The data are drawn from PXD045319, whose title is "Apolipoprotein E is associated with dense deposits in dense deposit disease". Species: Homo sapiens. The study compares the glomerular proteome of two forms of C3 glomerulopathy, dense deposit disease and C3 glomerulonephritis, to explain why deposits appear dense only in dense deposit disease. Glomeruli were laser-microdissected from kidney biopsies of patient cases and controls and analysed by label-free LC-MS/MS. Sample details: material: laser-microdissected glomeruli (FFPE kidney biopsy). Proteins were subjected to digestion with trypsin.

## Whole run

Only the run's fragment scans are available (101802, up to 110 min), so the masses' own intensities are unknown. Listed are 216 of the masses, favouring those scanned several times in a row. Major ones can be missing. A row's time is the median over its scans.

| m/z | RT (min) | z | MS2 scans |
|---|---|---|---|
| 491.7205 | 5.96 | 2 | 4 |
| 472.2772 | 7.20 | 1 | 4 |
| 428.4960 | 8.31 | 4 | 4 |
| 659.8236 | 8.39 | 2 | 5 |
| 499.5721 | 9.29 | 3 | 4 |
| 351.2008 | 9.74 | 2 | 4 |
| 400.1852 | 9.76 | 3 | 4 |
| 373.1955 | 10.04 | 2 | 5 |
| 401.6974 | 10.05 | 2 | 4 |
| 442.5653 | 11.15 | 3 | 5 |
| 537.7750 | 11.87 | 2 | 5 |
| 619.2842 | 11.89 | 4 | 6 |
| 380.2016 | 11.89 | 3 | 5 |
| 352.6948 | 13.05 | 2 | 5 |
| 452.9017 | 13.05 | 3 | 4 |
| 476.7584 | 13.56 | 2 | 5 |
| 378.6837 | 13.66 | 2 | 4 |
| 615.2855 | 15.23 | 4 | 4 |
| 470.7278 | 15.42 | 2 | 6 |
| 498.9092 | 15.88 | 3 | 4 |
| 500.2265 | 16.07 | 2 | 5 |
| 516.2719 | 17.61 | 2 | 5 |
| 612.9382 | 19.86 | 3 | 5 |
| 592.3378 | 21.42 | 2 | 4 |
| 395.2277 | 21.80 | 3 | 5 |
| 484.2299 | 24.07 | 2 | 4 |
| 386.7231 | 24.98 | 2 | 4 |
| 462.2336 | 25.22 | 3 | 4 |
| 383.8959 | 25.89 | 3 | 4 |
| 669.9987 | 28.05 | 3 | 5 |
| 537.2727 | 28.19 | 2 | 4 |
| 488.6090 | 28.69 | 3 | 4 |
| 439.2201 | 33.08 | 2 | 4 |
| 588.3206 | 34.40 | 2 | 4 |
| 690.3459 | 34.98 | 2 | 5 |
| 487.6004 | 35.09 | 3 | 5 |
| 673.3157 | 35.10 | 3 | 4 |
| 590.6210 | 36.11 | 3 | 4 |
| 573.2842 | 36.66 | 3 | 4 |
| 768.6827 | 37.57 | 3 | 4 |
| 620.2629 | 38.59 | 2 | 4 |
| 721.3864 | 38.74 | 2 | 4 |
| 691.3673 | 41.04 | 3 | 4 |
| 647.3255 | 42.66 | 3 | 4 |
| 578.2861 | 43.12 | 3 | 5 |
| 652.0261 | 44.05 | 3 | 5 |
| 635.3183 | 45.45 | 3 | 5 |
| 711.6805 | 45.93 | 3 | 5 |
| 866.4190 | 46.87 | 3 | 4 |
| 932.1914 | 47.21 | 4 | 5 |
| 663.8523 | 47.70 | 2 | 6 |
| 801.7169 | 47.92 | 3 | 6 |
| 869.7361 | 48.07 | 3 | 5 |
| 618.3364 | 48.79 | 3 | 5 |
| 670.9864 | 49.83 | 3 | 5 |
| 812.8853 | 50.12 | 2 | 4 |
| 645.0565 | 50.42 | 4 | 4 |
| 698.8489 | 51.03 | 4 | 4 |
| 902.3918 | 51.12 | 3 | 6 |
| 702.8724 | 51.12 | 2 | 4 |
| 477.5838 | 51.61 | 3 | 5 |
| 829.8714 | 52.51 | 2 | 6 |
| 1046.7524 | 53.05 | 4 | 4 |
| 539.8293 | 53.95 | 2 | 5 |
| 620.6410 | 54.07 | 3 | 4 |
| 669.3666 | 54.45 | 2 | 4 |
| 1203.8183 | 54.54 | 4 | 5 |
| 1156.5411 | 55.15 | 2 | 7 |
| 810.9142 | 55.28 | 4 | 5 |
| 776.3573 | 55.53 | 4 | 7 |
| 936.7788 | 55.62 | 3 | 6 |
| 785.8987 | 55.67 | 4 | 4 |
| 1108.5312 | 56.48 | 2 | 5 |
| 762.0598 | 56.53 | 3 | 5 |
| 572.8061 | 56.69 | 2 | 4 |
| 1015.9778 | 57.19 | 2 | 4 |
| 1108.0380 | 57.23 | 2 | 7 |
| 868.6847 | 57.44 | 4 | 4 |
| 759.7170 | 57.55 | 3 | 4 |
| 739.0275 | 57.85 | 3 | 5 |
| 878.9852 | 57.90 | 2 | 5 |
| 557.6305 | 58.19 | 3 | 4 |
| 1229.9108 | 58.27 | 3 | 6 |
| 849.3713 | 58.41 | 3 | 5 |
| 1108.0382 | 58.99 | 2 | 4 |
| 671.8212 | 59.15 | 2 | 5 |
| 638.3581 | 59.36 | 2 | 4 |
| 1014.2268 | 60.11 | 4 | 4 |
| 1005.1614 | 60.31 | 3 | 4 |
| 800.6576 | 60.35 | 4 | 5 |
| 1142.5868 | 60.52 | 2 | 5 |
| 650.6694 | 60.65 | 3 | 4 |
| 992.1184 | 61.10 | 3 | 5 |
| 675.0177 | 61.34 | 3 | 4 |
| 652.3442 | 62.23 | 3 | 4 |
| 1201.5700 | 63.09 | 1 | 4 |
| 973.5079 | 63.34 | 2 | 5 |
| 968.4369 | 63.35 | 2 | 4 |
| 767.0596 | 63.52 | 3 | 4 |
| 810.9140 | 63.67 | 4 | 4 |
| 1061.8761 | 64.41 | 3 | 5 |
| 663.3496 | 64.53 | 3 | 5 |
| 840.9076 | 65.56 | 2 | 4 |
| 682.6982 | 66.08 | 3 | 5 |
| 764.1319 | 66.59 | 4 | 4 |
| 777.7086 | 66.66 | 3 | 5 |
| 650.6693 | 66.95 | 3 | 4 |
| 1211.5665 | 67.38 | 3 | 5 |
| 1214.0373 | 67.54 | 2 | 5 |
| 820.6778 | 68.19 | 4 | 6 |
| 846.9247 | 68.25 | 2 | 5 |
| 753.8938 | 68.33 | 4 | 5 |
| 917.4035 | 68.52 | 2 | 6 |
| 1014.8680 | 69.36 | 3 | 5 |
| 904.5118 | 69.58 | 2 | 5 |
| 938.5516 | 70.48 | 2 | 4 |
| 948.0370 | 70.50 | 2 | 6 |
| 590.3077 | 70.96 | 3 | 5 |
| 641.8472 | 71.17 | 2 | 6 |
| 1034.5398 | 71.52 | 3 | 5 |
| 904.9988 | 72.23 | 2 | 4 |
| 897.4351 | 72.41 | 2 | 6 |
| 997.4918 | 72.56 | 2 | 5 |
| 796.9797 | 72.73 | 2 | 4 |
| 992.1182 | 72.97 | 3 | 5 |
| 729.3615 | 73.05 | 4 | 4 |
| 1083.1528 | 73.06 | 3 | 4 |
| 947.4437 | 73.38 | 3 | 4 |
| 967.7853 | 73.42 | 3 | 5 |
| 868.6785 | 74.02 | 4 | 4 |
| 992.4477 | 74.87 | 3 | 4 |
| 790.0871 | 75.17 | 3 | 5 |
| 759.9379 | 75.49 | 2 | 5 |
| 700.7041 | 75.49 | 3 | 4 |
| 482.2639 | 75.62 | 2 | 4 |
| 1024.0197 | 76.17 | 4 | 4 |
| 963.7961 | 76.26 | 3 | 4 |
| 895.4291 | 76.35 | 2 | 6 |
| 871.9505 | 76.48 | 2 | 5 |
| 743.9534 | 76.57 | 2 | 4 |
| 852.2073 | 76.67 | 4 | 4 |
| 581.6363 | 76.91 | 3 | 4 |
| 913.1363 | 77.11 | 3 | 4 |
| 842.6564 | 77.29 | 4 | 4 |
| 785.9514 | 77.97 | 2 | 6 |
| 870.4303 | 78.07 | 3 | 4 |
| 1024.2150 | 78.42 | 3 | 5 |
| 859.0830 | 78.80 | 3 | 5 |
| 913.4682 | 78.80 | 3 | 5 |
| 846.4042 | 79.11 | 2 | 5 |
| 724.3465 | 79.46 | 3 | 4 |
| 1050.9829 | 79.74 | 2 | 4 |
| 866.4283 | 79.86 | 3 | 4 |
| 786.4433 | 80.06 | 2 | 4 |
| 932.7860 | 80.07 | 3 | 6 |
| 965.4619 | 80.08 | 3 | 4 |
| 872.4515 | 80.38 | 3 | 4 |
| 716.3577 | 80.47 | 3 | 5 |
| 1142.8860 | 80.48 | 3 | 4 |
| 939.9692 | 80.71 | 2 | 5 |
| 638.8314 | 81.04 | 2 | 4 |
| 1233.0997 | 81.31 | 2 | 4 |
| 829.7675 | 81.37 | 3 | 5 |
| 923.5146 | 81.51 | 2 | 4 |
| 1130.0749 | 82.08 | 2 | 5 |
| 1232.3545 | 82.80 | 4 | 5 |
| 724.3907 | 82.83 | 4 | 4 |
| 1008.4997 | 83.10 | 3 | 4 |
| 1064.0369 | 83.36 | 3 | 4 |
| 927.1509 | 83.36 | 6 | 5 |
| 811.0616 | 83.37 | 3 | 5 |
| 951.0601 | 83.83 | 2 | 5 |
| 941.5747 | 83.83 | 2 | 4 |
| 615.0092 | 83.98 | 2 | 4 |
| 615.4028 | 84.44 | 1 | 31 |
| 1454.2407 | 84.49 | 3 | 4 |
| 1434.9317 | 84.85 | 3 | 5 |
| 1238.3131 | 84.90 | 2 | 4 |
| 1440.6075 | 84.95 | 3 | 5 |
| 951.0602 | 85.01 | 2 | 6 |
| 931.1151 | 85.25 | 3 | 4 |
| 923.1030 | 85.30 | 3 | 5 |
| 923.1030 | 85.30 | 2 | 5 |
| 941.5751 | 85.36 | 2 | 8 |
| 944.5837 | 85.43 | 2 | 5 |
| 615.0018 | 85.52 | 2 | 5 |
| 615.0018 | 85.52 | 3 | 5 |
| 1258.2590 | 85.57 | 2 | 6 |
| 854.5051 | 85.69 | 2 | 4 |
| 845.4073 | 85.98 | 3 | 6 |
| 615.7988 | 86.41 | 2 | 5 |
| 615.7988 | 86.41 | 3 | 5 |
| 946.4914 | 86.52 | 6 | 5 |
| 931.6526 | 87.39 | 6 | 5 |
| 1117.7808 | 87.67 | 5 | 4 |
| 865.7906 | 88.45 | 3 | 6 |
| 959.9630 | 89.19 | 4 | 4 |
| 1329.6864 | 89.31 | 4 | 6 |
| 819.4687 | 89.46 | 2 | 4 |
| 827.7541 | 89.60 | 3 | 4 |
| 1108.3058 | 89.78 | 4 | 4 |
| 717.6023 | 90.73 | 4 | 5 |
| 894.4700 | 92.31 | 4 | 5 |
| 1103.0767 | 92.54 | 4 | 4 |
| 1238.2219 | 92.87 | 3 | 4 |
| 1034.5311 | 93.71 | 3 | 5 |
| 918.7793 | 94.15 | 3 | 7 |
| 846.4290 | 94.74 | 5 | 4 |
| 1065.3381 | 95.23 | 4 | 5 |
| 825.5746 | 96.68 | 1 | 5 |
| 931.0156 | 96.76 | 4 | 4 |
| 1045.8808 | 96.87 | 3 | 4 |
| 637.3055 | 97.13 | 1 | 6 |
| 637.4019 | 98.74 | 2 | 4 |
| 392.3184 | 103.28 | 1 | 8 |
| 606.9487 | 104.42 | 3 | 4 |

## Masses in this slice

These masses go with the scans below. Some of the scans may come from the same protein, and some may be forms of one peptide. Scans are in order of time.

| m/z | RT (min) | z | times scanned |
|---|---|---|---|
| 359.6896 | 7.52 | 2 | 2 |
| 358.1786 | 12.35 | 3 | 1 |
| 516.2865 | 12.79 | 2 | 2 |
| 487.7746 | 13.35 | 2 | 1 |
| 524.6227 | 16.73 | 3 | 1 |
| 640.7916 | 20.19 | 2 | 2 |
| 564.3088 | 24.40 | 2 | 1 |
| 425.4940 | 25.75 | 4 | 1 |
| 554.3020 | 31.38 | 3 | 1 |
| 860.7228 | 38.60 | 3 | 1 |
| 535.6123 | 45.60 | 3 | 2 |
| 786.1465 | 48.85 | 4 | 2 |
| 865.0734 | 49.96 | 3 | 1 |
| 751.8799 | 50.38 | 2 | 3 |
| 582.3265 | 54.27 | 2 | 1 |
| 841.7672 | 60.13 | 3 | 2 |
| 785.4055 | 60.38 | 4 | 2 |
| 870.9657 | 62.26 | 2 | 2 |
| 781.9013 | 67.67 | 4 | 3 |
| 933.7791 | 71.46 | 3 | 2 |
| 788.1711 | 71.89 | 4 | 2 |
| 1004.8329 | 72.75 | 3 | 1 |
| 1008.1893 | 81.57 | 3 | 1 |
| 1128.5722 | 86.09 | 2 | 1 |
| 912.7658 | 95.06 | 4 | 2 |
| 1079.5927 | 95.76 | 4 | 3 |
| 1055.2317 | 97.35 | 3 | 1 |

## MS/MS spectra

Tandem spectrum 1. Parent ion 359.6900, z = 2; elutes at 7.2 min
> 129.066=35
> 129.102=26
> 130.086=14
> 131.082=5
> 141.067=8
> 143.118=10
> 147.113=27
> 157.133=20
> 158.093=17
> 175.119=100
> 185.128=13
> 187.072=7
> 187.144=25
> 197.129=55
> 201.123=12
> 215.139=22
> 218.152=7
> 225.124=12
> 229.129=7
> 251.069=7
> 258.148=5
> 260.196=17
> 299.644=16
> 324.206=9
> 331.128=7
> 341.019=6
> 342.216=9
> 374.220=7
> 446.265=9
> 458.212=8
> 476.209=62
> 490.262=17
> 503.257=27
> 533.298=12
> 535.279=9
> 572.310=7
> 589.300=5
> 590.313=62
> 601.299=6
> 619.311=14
Matched peaks: 129.066 = b(2), 129.102 = y(1)-H2O, 130.086 = y(1)-NH3, 147.113 = y(1), 158.093 = a(3), 258.148 = y(5)-H2O^2, 260.196 = y(2), 446.265 = y(4), 533.298 = y(5), 572.310 = y(6)-H2O, 590.313 = y(6)
Top candidate: GAGSGELK 99%
Protein: Filamin-A (FLNA, P21333) (or a close relative)

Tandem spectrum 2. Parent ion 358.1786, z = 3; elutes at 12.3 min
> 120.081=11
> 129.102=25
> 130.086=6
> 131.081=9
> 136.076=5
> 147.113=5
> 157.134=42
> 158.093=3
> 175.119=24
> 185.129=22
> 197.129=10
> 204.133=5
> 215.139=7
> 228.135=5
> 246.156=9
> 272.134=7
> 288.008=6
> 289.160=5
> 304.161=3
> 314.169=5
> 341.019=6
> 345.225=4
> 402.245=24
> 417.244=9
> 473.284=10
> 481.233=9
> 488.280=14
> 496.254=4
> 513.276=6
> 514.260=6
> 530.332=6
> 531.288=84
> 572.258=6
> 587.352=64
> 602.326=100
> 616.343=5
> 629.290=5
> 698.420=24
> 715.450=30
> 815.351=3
Matched peaks: 131.081 = a(2), 158.093 = y(1)-NH3, 175.119 = y(1), 304.161 = y(2), 572.258 = y(4)
Top candidate: SALTQHMER 75%; or none of these 25%
Protein: Alanine--glyoxylate aminotransferase 2, mitochondrial (AGXT2, Q9BYV1), if the peptide is right

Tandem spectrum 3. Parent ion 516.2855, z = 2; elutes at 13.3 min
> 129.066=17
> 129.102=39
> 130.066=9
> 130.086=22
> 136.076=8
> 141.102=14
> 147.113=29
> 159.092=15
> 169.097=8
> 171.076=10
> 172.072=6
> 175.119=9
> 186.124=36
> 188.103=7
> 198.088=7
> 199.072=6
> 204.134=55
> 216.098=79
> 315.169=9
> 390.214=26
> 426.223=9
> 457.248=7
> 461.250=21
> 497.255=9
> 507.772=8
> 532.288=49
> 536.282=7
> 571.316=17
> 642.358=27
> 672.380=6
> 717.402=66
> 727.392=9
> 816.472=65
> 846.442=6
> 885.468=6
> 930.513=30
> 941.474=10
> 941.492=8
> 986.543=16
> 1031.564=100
Matched peaks: 129.102 = y(1)-H2O, 130.086 = y(1)-NH3, 147.113 = y(1), 159.092 = W immonium, 186.124 = y(2)-H2O, 188.103 = a(2), 198.088 = b(2)-H2O, 199.072 = b(2)-NH3, 204.134 = y(2), 216.098 = b(2), 315.169 = b(3), 390.214 = y(3), 457.248 = y(8)-NH3^2, 461.250 = y(4), 507.772 = parent-NH3^2, 532.288 = y(5), 571.316 = b(5), 642.358 = b(6), 717.402 = y(6), 816.472 = y(7), 930.513 = y(8), 1031.564 = parent
Top candidate: TNVK[Carbamidomethyl]AAWGK 90%
Protein: Hemoglobin subunit alpha (HBA1, P69905) (or a close relative)

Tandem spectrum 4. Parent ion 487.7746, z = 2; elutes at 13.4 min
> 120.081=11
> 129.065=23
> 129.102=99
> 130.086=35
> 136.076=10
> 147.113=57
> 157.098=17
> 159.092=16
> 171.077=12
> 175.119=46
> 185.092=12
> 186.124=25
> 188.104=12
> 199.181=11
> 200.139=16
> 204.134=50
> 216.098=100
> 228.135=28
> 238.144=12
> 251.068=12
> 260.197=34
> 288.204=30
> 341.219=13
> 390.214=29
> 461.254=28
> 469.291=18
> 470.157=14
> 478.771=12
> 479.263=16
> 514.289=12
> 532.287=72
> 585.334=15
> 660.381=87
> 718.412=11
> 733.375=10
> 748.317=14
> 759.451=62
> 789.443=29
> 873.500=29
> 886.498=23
Against scan 3, the neutral mass is about 57.02 Da lighter. Shared peaks include scan 3's b(2), y(1), y(2), y(3), y(4) and y(5). Moved by the same mass: that scan's b(6) to 585.334, y(6) to 660.381, y(7) to 759.451, y(8) to 873.500.
Matched peaks: 129.102 = y(1)-H2O, 130.086 = y(1)-NH3, 147.113 = y(1), 159.092 = W immonium, 186.124 = y(2)-H2O, 188.104 = a(2), 200.139 = KA internal, 204.134 = y(2), 216.098 = b(2), 390.214 = y(3), 461.254 = y(4), 478.771 = parent-H2O^2, 479.263 = parent-NH3^2, 532.287 = y(5), 585.334 = b(6), 660.381 = y(6), 759.451 = y(7), 873.500 = y(8)
Top candidate: TNVKAAWGK 99%
Protein: Hemoglobin subunit alpha (HBA1, P69905) (or a close relative)

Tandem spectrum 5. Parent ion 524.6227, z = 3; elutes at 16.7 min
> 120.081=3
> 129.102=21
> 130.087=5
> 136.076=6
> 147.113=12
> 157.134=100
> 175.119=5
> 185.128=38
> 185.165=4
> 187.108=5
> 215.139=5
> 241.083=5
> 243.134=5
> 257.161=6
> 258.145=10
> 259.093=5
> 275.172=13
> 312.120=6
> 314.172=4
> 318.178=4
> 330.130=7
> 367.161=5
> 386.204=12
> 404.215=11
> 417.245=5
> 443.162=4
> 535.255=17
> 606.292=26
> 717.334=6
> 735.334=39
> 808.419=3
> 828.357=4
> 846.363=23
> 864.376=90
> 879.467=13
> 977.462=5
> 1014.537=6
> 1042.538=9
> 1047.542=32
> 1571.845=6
Matched peaks: 129.102 = y(1)-H2O, 130.087 = y(1)-NH3, 136.076 = Y immonium, 147.113 = y(1), 185.165 = a(2), 318.178 = y(3), 417.245 = y(4), 808.419 = y(7), 879.467 = b(8), 1014.537 = a(9), 1042.538 = b(9), 1571.845 = parent
Top candidate: VLK[Methyl]SHGQDYLVGNK 35%; or none of these 65%
Protein: Glutathione S-transferase A1 (GSTA1, P08263) (or a close relative), if the peptide is right

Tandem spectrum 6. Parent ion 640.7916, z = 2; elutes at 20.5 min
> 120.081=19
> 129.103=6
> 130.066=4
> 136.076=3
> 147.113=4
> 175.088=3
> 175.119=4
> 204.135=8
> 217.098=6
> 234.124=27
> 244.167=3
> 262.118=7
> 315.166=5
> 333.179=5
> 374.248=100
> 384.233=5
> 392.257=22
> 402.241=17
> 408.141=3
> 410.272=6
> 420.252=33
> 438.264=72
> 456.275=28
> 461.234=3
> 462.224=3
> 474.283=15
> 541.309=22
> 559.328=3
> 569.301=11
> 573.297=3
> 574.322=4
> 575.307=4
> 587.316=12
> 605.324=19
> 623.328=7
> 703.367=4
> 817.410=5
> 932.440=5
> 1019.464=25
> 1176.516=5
Matched peaks: 120.081 = F immonium, 129.103 = y(1)-H2O, 147.113 = y(1), 204.135 = y(2), 234.124 = a(2), 262.118 = b(2), 315.166 = y(3)-H2O, 333.179 = y(3), 462.224 = y(4), 575.307 = y(5), 703.367 = y(6), 817.410 = y(7), 932.440 = y(8), 1019.464 = y(9)
Top candidate: NFSDNQLQ[Deamidated]EGK 80%; or NFSDNQ[Deamidated]LQEGK 15%
Localization is not certain.
Protein: Transgelin-2 (TAGLN2, P37802)

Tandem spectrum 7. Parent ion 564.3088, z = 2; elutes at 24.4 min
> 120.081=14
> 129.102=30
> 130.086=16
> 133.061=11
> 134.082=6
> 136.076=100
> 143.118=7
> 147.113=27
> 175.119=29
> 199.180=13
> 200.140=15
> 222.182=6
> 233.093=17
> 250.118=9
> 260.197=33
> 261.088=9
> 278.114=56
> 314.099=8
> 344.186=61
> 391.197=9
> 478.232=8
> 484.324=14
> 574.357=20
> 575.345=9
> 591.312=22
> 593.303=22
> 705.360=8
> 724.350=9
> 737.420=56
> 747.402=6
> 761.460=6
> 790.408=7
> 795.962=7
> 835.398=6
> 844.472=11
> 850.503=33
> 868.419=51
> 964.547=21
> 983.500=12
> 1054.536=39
Matched peaks: 129.102 = y(1)-H2O, 130.086 = y(1)-NH3, 136.076 = Y immonium, 147.113 = y(1), 200.140 = GK[Methyl] internal, 250.118 = a(2), 260.197 = y(2), 261.088 = b(2)-NH3, 278.114 = b(2), 391.197 = b(3), 478.232 = YGK[Methyl]D internal, 574.357 = y(5), 737.420 = y(6), 850.503 = y(7), 868.419 = b(7), 964.547 = y(8)
Top candidate: YNLYGK[Methyl]DIK 75%; or YNLYGKD[Methyl]IK 10%
Localization is not certain.
Protein: Glutathione S-transferase A1 (GSTA1, P08263) (or a close relative)

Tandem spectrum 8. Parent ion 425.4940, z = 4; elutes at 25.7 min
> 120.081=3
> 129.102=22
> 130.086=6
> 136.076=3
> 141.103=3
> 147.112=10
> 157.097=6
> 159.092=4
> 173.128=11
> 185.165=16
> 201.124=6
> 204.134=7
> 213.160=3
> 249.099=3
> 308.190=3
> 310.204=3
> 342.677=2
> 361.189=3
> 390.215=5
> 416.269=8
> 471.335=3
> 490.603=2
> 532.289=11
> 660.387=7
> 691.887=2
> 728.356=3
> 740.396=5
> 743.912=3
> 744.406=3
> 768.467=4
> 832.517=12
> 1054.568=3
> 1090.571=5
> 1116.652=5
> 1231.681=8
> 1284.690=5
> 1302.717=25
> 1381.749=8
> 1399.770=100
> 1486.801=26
Relative to scan 3, the neutral mass is about 667.39 Da heavier. The peaks in common include scan 3's y(1), y(2), y(3) and y(5).
Matched peaks: 129.102 = y(1)-H2O, 130.086 = y(1)-NH3, 147.112 = y(1), 159.092 = W immonium, 173.128 = LS-CO internal, 185.165 = a(2), 201.124 = LS internal, 204.134 = y(2), 213.160 = b(2), 390.215 = y(3), 532.289 = y(5), 660.387 = y(6), 743.912 = y(14)^2, 1116.652 = y(10), 1231.681 = y(11), 1302.717 = y(12), 1381.749 = y(13)-H2O, 1399.770 = y(13), 1486.801 = y(14)
Top candidate: VLSPADK[Methyl]TNVKAAWGK 80%; or none of these 20%
Protein: Hemoglobin subunit alpha (HBA1, P69905) (or a close relative), if the peptide is right

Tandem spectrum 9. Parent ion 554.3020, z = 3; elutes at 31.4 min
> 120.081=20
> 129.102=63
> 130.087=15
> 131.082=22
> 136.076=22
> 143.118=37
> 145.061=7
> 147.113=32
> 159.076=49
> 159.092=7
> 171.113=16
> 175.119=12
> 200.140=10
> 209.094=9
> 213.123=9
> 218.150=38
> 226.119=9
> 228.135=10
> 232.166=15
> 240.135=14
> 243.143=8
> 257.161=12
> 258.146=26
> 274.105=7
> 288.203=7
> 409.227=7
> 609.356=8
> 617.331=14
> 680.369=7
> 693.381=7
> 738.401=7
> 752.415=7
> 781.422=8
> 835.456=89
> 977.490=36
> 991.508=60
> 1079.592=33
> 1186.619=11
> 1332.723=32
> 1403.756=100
Matched peaks: 120.081 = F immonium, 129.102 = y(1)-H2O, 130.087 = y(1)-NH3, 131.082 = a(2), 143.118 = VA-CO internal, 147.113 = y(1), 159.076 = b(2), 171.113 = VA internal, 200.140 = y(2)-H2O, 218.150 = y(2), 228.135 = GVA internal, 240.135 = b(3)-H2O, 257.161 = NK[Methyl] internal, 258.146 = b(3), 617.331 = y(11)^2, 680.369 = y(6), 693.381 = y(13)-H2O^2, 835.456 = b(9)-NH3, 977.490 = y(9), 1332.723 = y(12), 1403.756 = y(13)
Top candidate: TGVAVNK[Methyl]PAEFTVDAK 65%; or TGVAVNKPAE[Methyl]FTVDAK 20%; or none of these 15%
Localization is not certain.
Protein: Filamin-A (FLNA, P21333)

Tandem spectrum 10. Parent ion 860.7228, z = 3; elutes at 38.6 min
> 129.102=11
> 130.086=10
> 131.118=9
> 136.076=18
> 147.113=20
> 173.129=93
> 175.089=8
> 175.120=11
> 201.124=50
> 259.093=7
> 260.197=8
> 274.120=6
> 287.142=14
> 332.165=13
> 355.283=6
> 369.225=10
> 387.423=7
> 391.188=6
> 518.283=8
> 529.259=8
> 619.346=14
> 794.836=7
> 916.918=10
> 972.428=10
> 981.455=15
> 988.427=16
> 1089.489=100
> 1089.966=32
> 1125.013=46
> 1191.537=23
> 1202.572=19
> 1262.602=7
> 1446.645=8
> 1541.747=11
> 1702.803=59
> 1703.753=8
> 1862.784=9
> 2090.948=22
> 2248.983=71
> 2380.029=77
Matched peaks: 129.102 = y(1)-H2O, 130.086 = y(1)-NH3, 136.076 = Y immonium, 147.113 = y(1), 173.129 = a(2), 201.124 = b(2), 259.093 = EE internal, 260.197 = y(2), 332.165 = b(3), 518.283 = y(4), 916.918 = y(14)^2, 972.428 = y(15)-H2O^2, 981.455 = y(15)^2, 1089.489 = y(17)^2, 1125.013 = y(18)^2, 2090.948 = y(16), 2248.983 = y(18), 2380.029 = y(19)
Top candidate: SLMASEEEYSTK[Acetyl]EDKYEEEIK 20%; or SLMASEEEYSTKEDK[Acetyl]YEEEIK 10%; or none of these 70%
Localization is not certain.
Protein: Isoform 2 of Tropomyosin beta chain (TPM2, P07951-2) (or a close relative), if the peptide is right

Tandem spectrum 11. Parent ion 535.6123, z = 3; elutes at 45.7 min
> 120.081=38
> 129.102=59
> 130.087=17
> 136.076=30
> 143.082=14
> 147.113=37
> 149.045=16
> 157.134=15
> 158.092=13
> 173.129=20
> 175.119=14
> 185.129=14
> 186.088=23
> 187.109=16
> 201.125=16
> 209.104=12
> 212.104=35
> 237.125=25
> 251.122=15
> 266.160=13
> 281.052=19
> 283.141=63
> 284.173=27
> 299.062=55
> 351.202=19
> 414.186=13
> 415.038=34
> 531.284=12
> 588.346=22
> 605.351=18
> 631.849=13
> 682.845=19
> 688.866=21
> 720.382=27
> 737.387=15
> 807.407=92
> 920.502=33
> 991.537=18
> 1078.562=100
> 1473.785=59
Matched peaks: 129.102 = y(1)-H2O, 130.087 = y(1)-NH3, 147.113 = y(1), 157.134 = AL-CO internal, 158.092 = NA-CO internal, 173.129 = LS-CO internal, 185.129 = AL internal, 186.088 = NA internal, 201.125 = LS internal, 209.104 = HA internal, 212.104 = PN internal, 266.160 = y(2)-H2O, 283.141 = PNA internal, 284.173 = y(2), 414.186 = b(4), 605.351 = y(5), 631.849 = y(12)^2, 688.866 = y(13)^2, 720.382 = y(6), 737.387 = y(14)^2, 807.407 = y(7), 920.502 = y(8), 991.537 = y(9), 1078.562 = y(10), 1473.785 = y(14)
Top candidate: MPNALSALSDLHAHK 99%
Protein: Hemoglobin subunit alpha (HBA1, P69905) (or a close relative)

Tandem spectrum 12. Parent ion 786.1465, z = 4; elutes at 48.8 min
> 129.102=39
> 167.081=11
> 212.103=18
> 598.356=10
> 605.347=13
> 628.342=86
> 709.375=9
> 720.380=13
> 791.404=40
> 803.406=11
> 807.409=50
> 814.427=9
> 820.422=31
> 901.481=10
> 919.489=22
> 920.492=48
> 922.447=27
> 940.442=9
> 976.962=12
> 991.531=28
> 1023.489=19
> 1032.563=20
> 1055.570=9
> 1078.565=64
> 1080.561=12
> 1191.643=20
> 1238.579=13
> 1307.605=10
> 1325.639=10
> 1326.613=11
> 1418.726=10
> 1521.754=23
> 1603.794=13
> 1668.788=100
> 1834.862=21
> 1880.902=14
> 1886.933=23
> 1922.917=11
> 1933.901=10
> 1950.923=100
Relative to scan 11, the neutral mass is about 1536.74 Da heavier. Shared peaks include scan 11's y(5), y(6), y(7), y(8), y(9) and y(10). Moved by the same mass: that scan's b(4) to 1950.923 (b(19) here).
Matched peaks: 129.102 = y(1)-H2O, 212.103 = PN internal, 598.356 = b(6), 605.347 = y(5), 720.380 = y(6), 807.409 = y(7), 814.427 = b(8), 920.492 = y(8), 940.442 = b(18)^2, 991.531 = y(9), 1023.489 = b(20)-H2O^2, 1055.570 = b(11), 1078.565 = y(10), 1191.643 = y(11), 1325.639 = b(26)^2, 1521.754 = b(15), 1603.794 = y(15)-NH3, 1668.788 = b(16), 1922.917 = a(19), 1933.901 = b(19)-NH3, 1950.923 = b(19)
Top candidate: KVADALTN[Deamidated]AVAHVDDM[Oxidation]PNALSALSDLHAHK 70%; or KVADALTN[Deamidated]AVAHVDDMP[Oxidation]NALSALSDLHAHK 15%; or none of these 15%
Localization is not certain.
Protein: Hemoglobin subunit alpha (HBA1, P69905) (or a close relative)

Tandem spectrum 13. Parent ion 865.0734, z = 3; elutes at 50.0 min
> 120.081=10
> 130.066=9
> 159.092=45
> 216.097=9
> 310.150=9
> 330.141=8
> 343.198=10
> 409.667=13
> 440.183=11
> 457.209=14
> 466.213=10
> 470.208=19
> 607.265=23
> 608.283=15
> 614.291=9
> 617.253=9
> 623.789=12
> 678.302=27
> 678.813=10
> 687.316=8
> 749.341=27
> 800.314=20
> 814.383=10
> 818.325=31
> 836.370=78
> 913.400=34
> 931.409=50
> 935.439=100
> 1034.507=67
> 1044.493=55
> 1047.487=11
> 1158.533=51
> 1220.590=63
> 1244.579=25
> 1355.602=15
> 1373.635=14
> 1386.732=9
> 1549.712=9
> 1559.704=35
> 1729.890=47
Matched peaks: none made
Top candidate: no peptide assigned

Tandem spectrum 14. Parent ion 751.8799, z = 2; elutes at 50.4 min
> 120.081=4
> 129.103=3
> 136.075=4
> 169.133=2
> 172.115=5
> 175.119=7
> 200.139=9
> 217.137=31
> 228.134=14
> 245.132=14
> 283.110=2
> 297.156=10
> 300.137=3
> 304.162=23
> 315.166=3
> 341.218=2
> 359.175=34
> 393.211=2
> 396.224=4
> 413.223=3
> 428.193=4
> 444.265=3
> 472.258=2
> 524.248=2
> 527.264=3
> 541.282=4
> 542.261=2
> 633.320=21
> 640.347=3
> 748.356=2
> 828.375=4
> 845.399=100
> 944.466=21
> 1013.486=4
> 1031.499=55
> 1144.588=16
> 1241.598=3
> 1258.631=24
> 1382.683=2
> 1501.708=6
Matched peaks: 175.119 = y(1), 200.139 = IN-CO internal, 217.137 = a(2), 228.134 = IN internal, 245.132 = b(2), 297.156 = NLS-H2O internal, 304.162 = y(2), 315.166 = NLS internal, 341.218 = INL internal, 359.175 = b(3), 444.265 = a(4), 472.258 = b(4), 541.282 = b(5)-H2O, 542.261 = b(5)-NH3, 633.320 = y(5), 640.347 = b(6)-H2O, 828.375 = y(7)-NH3, 845.399 = y(7), 944.466 = y(8), 1013.486 = y(9)-H2O, 1031.499 = y(9), 1144.588 = y(10), 1241.598 = y(11)-NH3, 1258.631 = y(11)
Top candidate: MINLSVPDTIDER 99%
Protein: Plastin-3 (PLS3, P13797) (or a close relative)

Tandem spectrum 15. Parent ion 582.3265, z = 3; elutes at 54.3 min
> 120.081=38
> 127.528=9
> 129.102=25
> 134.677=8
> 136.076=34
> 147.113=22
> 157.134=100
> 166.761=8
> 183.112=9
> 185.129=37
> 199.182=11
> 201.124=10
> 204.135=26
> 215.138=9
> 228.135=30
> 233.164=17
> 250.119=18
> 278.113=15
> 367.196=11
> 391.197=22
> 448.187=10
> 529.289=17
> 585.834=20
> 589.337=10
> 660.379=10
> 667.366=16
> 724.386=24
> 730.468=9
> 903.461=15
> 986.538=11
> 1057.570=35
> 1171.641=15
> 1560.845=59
Matched peaks: 129.102 = y(1)-H2O, 136.076 = Y immonium, 147.113 = y(1), 157.134 = a(2), 185.129 = b(2), 204.135 = y(2), 228.135 = LN internal, 250.119 = NY-CO internal, 278.113 = NY internal, 367.196 = y(3), 391.197 = LNY internal, 529.289 = y(9)^2, 585.834 = y(10)^2, 667.366 = y(11)^2, 724.386 = y(12)^2, 986.538 = y(8), 1057.570 = y(9), 1560.845 = y(13)
Top candidate: AILNYIASK[Methyl]YNLYGK 80%; or none of these 20%
Protein: Glutathione S-transferase A1 (GSTA1, P08263) (or a close relative), if the peptide is right

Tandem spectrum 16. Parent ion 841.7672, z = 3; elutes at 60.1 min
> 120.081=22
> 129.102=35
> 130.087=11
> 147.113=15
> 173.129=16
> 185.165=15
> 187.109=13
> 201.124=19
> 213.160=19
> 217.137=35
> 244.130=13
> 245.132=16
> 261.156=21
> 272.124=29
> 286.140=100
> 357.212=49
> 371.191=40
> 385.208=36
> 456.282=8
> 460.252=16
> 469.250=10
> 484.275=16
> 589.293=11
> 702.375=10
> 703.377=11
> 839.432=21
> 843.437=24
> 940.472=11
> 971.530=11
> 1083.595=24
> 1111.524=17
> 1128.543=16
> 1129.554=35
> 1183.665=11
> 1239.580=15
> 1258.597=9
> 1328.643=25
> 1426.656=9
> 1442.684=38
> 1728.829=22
Matched peaks: 129.102 = y(1)-H2O, 130.087 = y(1)-NH3, 147.113 = y(1), 244.130 = y(2)-NH3, 261.156 = y(2), 272.124 = GDV internal, 286.140 = b(3), 357.212 = a(4), 371.191 = GDVV internal, 385.208 = b(4), 456.282 = a(5), 460.252 = y(4), 484.275 = b(5), 589.293 = y(5), 702.375 = y(6), 839.432 = y(7), 940.472 = y(8), 1111.524 = y(10)-NH3, 1128.543 = y(10), 1239.580 = y(11)-NH3
Top candidate: IGDVVLSIDGINAQGMTHLEAQNK 90%
Protein: PDZ and LIM domain protein 5 (PDLIM5, Q96HC4)

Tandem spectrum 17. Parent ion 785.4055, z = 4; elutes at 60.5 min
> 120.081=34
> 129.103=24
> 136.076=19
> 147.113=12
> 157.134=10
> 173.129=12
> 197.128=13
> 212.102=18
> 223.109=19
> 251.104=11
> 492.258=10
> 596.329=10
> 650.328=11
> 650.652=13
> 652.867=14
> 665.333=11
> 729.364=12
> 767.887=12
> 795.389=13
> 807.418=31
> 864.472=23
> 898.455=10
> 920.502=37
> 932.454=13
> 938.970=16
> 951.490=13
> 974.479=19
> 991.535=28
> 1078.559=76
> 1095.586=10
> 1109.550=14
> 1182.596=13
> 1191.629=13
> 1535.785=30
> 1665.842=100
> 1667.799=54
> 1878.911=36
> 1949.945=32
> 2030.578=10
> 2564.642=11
Matched peaks: none made
Top candidate: unknown

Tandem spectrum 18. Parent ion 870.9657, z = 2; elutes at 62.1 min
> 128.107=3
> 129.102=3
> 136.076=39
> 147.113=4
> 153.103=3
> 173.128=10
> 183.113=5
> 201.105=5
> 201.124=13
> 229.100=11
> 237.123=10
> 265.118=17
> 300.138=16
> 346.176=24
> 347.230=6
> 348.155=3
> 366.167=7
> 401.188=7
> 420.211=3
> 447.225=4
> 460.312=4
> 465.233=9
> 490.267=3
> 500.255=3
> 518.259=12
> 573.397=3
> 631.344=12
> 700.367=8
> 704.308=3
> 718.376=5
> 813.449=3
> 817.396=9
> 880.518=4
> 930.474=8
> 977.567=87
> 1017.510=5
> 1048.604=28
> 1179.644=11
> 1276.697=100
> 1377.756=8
Matched peaks: 129.102 = y(1)-H2O, 136.076 = Y immonium, 147.113 = y(1), 173.128 = a(2), 183.113 = b(2)-H2O, 201.105 = PM-CO internal, 201.124 = b(2), 229.100 = PM internal, 237.123 = TY-CO internal, 265.118 = TY internal, 300.138 = PMA internal, 346.176 = b(3)-H2O, 347.230 = y(3), 348.155 = TYT-H2O internal, 366.167 = TYT internal, 401.188 = TPMA internal, 447.225 = b(4)-H2O, 460.312 = y(4), 465.233 = b(4), 518.259 = PGSYL internal, 573.397 = y(5), 631.344 = PGSYLI internal, 880.518 = y(8), 977.567 = y(9), 1048.604 = y(10), 1179.644 = y(11), 1276.697 = y(12), 1377.756 = y(13)
Top candidate: VTYTPMAPGSYLISIK 99%
Protein: Filamin-A (FLNA, P21333)

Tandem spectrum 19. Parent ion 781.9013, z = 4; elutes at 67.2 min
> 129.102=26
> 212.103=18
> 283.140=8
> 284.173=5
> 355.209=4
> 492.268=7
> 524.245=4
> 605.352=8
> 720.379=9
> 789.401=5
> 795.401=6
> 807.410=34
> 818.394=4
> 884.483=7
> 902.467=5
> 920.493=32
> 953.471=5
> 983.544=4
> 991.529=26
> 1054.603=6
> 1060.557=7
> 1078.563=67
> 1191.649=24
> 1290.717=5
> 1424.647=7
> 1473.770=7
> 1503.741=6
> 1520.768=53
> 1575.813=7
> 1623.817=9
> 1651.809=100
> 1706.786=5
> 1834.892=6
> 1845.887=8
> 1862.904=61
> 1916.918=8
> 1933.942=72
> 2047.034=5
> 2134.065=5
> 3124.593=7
Against scan 11, the neutral mass is about 1519.76 Da heavier. Recurring here: that scan's y(2), y(5), y(6), y(7), y(8), y(9), y(10) and y(14). Moved by the same mass: that scan's b(4) to 1933.942 (b(19) here).
Matched peaks: 129.102 = y(1)-H2O, 212.103 = PN internal, 283.140 = PNA internal, 284.173 = y(2), 355.209 = y(3), 492.268 = y(4), 605.352 = y(5), 720.379 = y(6), 789.401 = y(7)-H2O, 807.410 = y(7), 884.483 = b(9), 920.493 = y(8), 983.544 = b(10), 991.529 = y(9), 1060.557 = y(10)-H2O, 1078.563 = y(10), 1191.649 = b(12), 1290.717 = b(13), 1473.770 = y(14), 1503.741 = b(15)-NH3, 1520.768 = b(15), 1623.817 = a(16), 1651.809 = b(16), 1845.887 = b(18)-NH3, 1862.904 = b(18), 1916.918 = b(19)-NH3, 1933.942 = b(19), 2047.034 = b(20), 2134.065 = b(21), 3124.593 = parent
Top candidate: KVADALTNAVAHVDDMPNALSALSDLHAHK 99%
Protein: Hemoglobin subunit alpha (HBA1, P69905) (or a close relative)

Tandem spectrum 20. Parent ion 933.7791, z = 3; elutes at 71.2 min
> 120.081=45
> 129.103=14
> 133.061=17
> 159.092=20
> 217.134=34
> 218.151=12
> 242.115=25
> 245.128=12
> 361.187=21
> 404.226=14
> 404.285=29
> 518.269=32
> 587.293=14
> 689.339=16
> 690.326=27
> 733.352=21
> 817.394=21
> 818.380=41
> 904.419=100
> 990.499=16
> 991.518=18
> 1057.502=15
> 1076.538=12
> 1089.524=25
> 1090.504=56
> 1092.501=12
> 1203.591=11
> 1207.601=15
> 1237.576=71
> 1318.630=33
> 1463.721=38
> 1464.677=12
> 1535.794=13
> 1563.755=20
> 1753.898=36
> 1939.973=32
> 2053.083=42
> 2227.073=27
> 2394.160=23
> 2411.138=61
Matched peaks: 120.081 = F immonium, 129.103 = y(1)-H2O, 159.092 = W immonium, 217.134 = PF-CO internal, 218.151 = y(2), 242.115 = b(3), 245.128 = PF internal, 361.187 = NFV internal, 404.226 = y(3), 518.269 = y(4), 689.339 = y(6), 733.352 = y(14)-H2O^2, 817.394 = y(8), 904.419 = y(9), 990.499 = b(9), 1090.504 = y(11), 1237.576 = y(12), 1318.630 = y(13)-H2O, 1463.721 = b(13), 2394.160 = y(22)-NH3, 2411.138 = y(22)
Top candidate: SGPFGQIFRPDNFVFGQ[Deamidated]SGAGNNWAK 50%; or SGPFGQ[Deamidated]IFRPDNFVFGQSGAGNNWAK 20%; or SGPFGQIFRPDN[Deamidated]FVFGQSGAGNNWAK 15%; or none of these 15%
Localization is not certain.
Protein: Tubulin beta chain (TUBB, P07437) (or a close relative)

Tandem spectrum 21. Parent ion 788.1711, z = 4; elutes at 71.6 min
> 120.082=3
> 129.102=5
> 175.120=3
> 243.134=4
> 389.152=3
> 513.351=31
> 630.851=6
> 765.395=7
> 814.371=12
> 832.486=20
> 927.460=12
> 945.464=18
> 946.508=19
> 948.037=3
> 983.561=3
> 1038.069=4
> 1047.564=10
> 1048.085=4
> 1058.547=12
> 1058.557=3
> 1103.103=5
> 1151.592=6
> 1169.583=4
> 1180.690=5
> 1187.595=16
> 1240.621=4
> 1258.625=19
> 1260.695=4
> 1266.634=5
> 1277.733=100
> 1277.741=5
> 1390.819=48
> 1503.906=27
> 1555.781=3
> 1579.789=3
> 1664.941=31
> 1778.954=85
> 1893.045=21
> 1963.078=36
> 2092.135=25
Matched peaks: 175.120 = y(1), 243.134 = LE internal, 389.152 = LDC[Carbamidomethyl] internal, 513.351 = y(4), 630.851 = y(11)-NH3^2, 814.371 = b(9)-H2O, 927.460 = b(10)-H2O, 945.464 = b(10), 1058.547 = b(11), 1103.103 = y(19)^2, 1169.583 = b(12)-H2O, 1180.690 = y(10), 1187.595 = b(12), 1240.621 = b(13)-H2O, 1258.625 = b(13), 1260.695 = y(22)^2, 1277.733 = y(11), 1390.819 = y(12), 1503.906 = y(13), 1778.954 = y(15), 1963.078 = y(17), 2092.135 = y(18)
Top candidate: KDGNASGTTLLEALDC[Carbamidomethyl]ILPPTRPTDKPLR 90%
Protein: Elongation factor 1-alpha 1 (EEF1A1, P68104) (or a close relative)

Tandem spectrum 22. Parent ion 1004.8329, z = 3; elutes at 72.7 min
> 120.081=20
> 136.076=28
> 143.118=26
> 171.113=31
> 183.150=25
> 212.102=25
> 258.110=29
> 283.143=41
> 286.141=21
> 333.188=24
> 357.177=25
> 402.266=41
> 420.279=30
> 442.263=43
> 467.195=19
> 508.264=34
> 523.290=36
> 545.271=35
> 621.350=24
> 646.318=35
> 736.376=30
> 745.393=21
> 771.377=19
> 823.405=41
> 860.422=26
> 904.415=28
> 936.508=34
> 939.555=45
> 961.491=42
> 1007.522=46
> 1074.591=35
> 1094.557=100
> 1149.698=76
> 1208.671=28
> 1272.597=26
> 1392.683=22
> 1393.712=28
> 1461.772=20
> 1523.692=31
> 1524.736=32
Matched peaks: 143.118 = a(2), 171.113 = b(2), 258.110 = ADA internal, 283.143 = y(2)-NH3, 286.141 = b(3), 357.177 = b(4), 508.264 = y(4), 621.350 = y(5), 736.376 = y(6), 745.393 = y(14)^2, 823.405 = y(7), 936.508 = y(8), 1007.522 = y(9), 1094.557 = y(10), 1392.683 = b(14)
Top candidate: VADALTNAVAHVDDMPNALSALSDLHAH[Oxidation]K 20%; or VADALTNAVAHVDDMPNALSALSDLH[Oxidation]AHK 20%; or none of these 60%
Localization is not certain.
Protein: Hemoglobin subunit alpha (HBA1, P69905) (or a close relative), if the peptide is right

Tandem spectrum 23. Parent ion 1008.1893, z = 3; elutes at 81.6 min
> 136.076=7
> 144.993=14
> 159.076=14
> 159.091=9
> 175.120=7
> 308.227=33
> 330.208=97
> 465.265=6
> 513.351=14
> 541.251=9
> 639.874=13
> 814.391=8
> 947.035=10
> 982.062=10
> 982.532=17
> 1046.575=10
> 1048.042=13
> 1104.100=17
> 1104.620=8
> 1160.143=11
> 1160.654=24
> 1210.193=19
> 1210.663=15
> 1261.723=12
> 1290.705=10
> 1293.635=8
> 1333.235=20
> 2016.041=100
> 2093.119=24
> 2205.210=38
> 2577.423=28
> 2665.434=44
Matched peaks: none made
Top candidate: none found

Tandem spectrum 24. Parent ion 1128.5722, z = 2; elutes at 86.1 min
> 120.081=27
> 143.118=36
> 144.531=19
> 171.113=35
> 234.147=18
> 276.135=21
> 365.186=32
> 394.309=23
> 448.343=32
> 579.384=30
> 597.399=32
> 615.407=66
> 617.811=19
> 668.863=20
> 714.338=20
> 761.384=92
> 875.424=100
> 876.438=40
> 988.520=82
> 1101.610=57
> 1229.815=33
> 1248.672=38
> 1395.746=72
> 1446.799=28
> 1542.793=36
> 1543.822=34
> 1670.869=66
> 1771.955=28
Matched peaks: 120.081 = F immonium, 143.118 = a(2), 171.113 = b(2), 234.147 = y(2), 276.135 = GAF internal, 365.186 = y(3), 714.338 = b(8), 761.384 = y(7), 875.424 = y(8), 988.520 = y(9), 1101.610 = y(10), 1248.672 = y(11), 1395.746 = y(12), 1542.793 = y(13), 1670.869 = y(15)
Top candidate: AVANETGAFFFLINGPEIMSK 99%
Protein: Transitional endoplasmic reticulum ATPase (VCP, P55072)

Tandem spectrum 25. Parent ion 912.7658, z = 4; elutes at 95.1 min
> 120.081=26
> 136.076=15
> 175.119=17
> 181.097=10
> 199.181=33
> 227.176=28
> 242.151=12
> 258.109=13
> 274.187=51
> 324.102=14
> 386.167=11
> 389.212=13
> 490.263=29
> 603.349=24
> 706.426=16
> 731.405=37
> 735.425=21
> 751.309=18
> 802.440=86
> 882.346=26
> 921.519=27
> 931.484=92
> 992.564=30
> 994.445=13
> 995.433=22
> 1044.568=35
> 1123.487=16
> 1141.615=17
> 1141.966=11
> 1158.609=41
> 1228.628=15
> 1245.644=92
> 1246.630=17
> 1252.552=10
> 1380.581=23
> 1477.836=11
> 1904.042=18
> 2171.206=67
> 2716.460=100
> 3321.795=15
Matched peaks: 120.081 = F immonium, 199.181 = a(2), 227.176 = b(2), 735.425 = y(7), 921.519 = y(9), 992.564 = y(10), 1477.836 = b(14), 1904.042 = y(18), 2171.206 = y(21), 2716.460 = y(26)
Top candidate: LLVTLAAHLPAEFTPAVHASLDKFLASVSTVLTSK 60%; or none of these 40%
Protein: Hemoglobin subunit alpha (HBA1, P69905) (or a close relative), if the peptide is right

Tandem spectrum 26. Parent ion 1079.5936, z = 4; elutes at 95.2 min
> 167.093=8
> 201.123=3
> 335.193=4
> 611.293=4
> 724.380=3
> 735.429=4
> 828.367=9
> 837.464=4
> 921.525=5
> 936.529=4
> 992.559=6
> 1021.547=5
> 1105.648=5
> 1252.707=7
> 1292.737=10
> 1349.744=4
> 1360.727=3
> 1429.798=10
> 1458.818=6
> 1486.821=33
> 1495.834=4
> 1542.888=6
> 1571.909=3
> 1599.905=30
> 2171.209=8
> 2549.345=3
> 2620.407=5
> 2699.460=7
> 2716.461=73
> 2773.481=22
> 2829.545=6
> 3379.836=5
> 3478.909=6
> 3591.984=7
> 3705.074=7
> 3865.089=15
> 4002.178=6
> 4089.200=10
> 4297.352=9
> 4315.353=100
Matched peaks: 201.123 = LS internal, 335.193 = y(3), 611.293 = b(5), 724.380 = b(6), 735.429 = y(7), 837.464 = b(7), 921.525 = y(9), 936.529 = b(8), 992.559 = y(10), 1105.648 = y(11), 1252.707 = y(12), 1292.737 = b(12), 1349.744 = y(26)-H2O^2, 1458.818 = a(13), 1486.821 = b(13), 1495.834 = y(14), 1571.909 = a(14), 1599.905 = b(14), 2171.209 = y(21), 2549.345 = b(23), 2620.407 = b(24), 2699.460 = y(26)-NH3, 2716.461 = y(26), 2829.545 = y(27), 3379.836 = y(32), 3478.909 = y(33), 3591.984 = y(34), 3705.074 = y(35), 3865.089 = y(36), 4002.178 = y(37), 4089.200 = y(38), 4315.353 = parent
Top candidate: LLSHC[Carbamidomethyl]LLVTLAAH[Carbamidomethyl]LPAEFTPAVHASLDKFLASVSTVLTSK 75%; or none of these 25%
Protein: Hemoglobin subunit alpha (HBA1, P69905) (or a close relative), if the peptide is right

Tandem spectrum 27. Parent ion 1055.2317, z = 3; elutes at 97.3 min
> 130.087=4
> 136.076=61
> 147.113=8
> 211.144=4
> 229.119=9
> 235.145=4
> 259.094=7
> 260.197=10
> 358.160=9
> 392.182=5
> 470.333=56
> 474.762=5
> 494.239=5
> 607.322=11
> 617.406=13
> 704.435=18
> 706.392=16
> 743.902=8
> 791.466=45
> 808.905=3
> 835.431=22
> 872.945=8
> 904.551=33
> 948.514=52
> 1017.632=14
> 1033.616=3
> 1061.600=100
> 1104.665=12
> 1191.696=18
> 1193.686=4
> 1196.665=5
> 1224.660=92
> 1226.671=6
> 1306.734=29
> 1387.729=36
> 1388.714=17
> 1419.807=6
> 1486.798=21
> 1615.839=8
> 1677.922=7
Matched peaks: 130.087 = y(1)-NH3, 136.076 = Y immonium, 147.113 = y(1), 211.144 = PL internal, 229.119 = DI internal, 259.094 = EE internal, 260.197 = y(2), 358.160 = VEE internal, 392.182 = YVE internal, 470.333 = y(4), 474.762 = b(8)^2, 494.239 = b(4), 607.322 = b(5), 617.406 = y(5), 704.435 = y(6), 706.392 = b(6), 743.902 = b(12)^2, 791.466 = y(7), 835.431 = b(7), 872.945 = b(14)^2, 904.551 = y(8), 948.514 = b(8), 1017.632 = y(9), 1061.600 = b(9), 1104.665 = y(10), 1191.696 = y(11), 1196.665 = a(10), 1224.660 = b(10), 1306.734 = y(12), 1387.729 = b(11), 1419.807 = y(13), 1486.798 = b(12), 1615.839 = b(13)
Top candidate: ADIH[Carbamidomethyl]LVELLYYVEELDSSLISSFPLLK 55%; or [Carbamidomethyl]-ADIHLVELLYYVEELDSSLISSFPLLK 10%; or none of these 35%
Localization is not certain.
Protein: Glutathione S-transferase A1 (GSTA1, P08263) (or a close relative), if the peptide is right

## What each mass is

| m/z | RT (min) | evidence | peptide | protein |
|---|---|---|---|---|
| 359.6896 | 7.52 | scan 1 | GAGSGELK | FLNA (or a close relative) |
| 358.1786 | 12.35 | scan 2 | SALTQHMER (uncertain) | AGXT2, if the peptide is right |
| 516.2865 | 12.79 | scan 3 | TNVK[Carbamidomethyl]AAWGK | HBA1 (or a close relative) |
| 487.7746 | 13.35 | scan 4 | TNVKAAWGK | HBA1 (or a close relative) |
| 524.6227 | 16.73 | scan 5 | VLK[Methyl]SHGQDYLVGNK (only a guess) | GSTA1 (or a close relative), if the peptide is right |
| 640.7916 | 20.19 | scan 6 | NFSDNQLQ[Deamidated]EGK (site uncertain) | TAGLN2 |
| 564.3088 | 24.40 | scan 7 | YNLYGK[Methyl]DIK (site uncertain) | GSTA1 (or a close relative) |
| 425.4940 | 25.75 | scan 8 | VLSPADK[Methyl]TNVKAAWGK (uncertain) | HBA1 (or a close relative), if the peptide is right |
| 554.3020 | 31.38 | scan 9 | TGVAVNK[Methyl]PAEFTVDAK (site uncertain) | FLNA |
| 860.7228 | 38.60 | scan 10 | SLMASEEEYSTK[Acetyl]EDKYEEEIK (only a guess) | TPM2 (or a close relative), if the peptide is right |
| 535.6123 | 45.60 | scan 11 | MPNALSALSDLHAHK | HBA1 (or a close relative) |
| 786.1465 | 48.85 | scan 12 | KVADALTN[Deamidated]AVAHVDDM[Oxidation]PNALSALSDLHAHK (site uncertain) | HBA1 (or a close relative) |
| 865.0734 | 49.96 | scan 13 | unlabelled | - |
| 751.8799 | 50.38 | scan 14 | MINLSVPDTIDER | PLS3 (or a close relative) |
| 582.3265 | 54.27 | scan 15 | AILNYIASK[Methyl]YNLYGK (uncertain) | GSTA1 (or a close relative), if the peptide is right |
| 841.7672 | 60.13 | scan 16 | IGDVVLSIDGINAQGMTHLEAQNK | PDLIM5 |
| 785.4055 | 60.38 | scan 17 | unlabelled | - |
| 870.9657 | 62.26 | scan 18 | VTYTPMAPGSYLISIK | FLNA |
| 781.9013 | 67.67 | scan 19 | KVADALTNAVAHVDDMPNALSALSDLHAHK | HBA1 (or a close relative) |
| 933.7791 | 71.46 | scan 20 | SGPFGQIFRPDNFVFGQ[Deamidated]SGAGNNWAK (site uncertain) | TUBB (or a close relative) |
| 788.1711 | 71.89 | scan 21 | KDGNASGTTLLEALDC[Carbamidomethyl]ILPPTRPTDKPLR | EEF1A1 (or a close relative) |
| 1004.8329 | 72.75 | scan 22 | VADALTNAVAHVDDMPNALSALSDLHAH[Oxidation]K (only a guess) | HBA1 (or a close relative), if the peptide is right |
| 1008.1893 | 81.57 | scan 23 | unlabelled | - |
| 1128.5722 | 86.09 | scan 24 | AVANETGAFFFLINGPEIMSK | VCP |
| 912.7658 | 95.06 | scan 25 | LLVTLAAHLPAEFTPAVHASLDKFLASVSTVLTSK (uncertain) | HBA1 (or a close relative), if the peptide is right |
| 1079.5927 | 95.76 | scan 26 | LLSHC[Carbamidomethyl]LLVTLAAH[Carbamidomethyl]LPAEFTPAVHASLDKFLASVSTVLTSK (uncertain) | HBA1 (or a close relative), if the peptide is right |
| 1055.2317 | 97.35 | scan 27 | ADIH[Carbamidomethyl]LVELLYYVEELDSSLISSFPLLK (uncertain) | GSTA1 (or a close relative), if the peptide is right |

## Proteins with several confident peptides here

- Scans 1, 9 and 18: 3 peptides of Filamin-A (FLNA, P21333). These scans cover residues 509-516, 685-700 and 2485-2500 of its 2647 residues. 1 of the peptides could also come from a close relative.
- Scans 3, 4, 11, 12 and 19: 3 peptides of Hemoglobin subunit alpha (HBA1, P69905). These scans cover residues 9-17 and 62-91 of its 142 residues. Scans 8, 22, 25 and 26 may belong here too.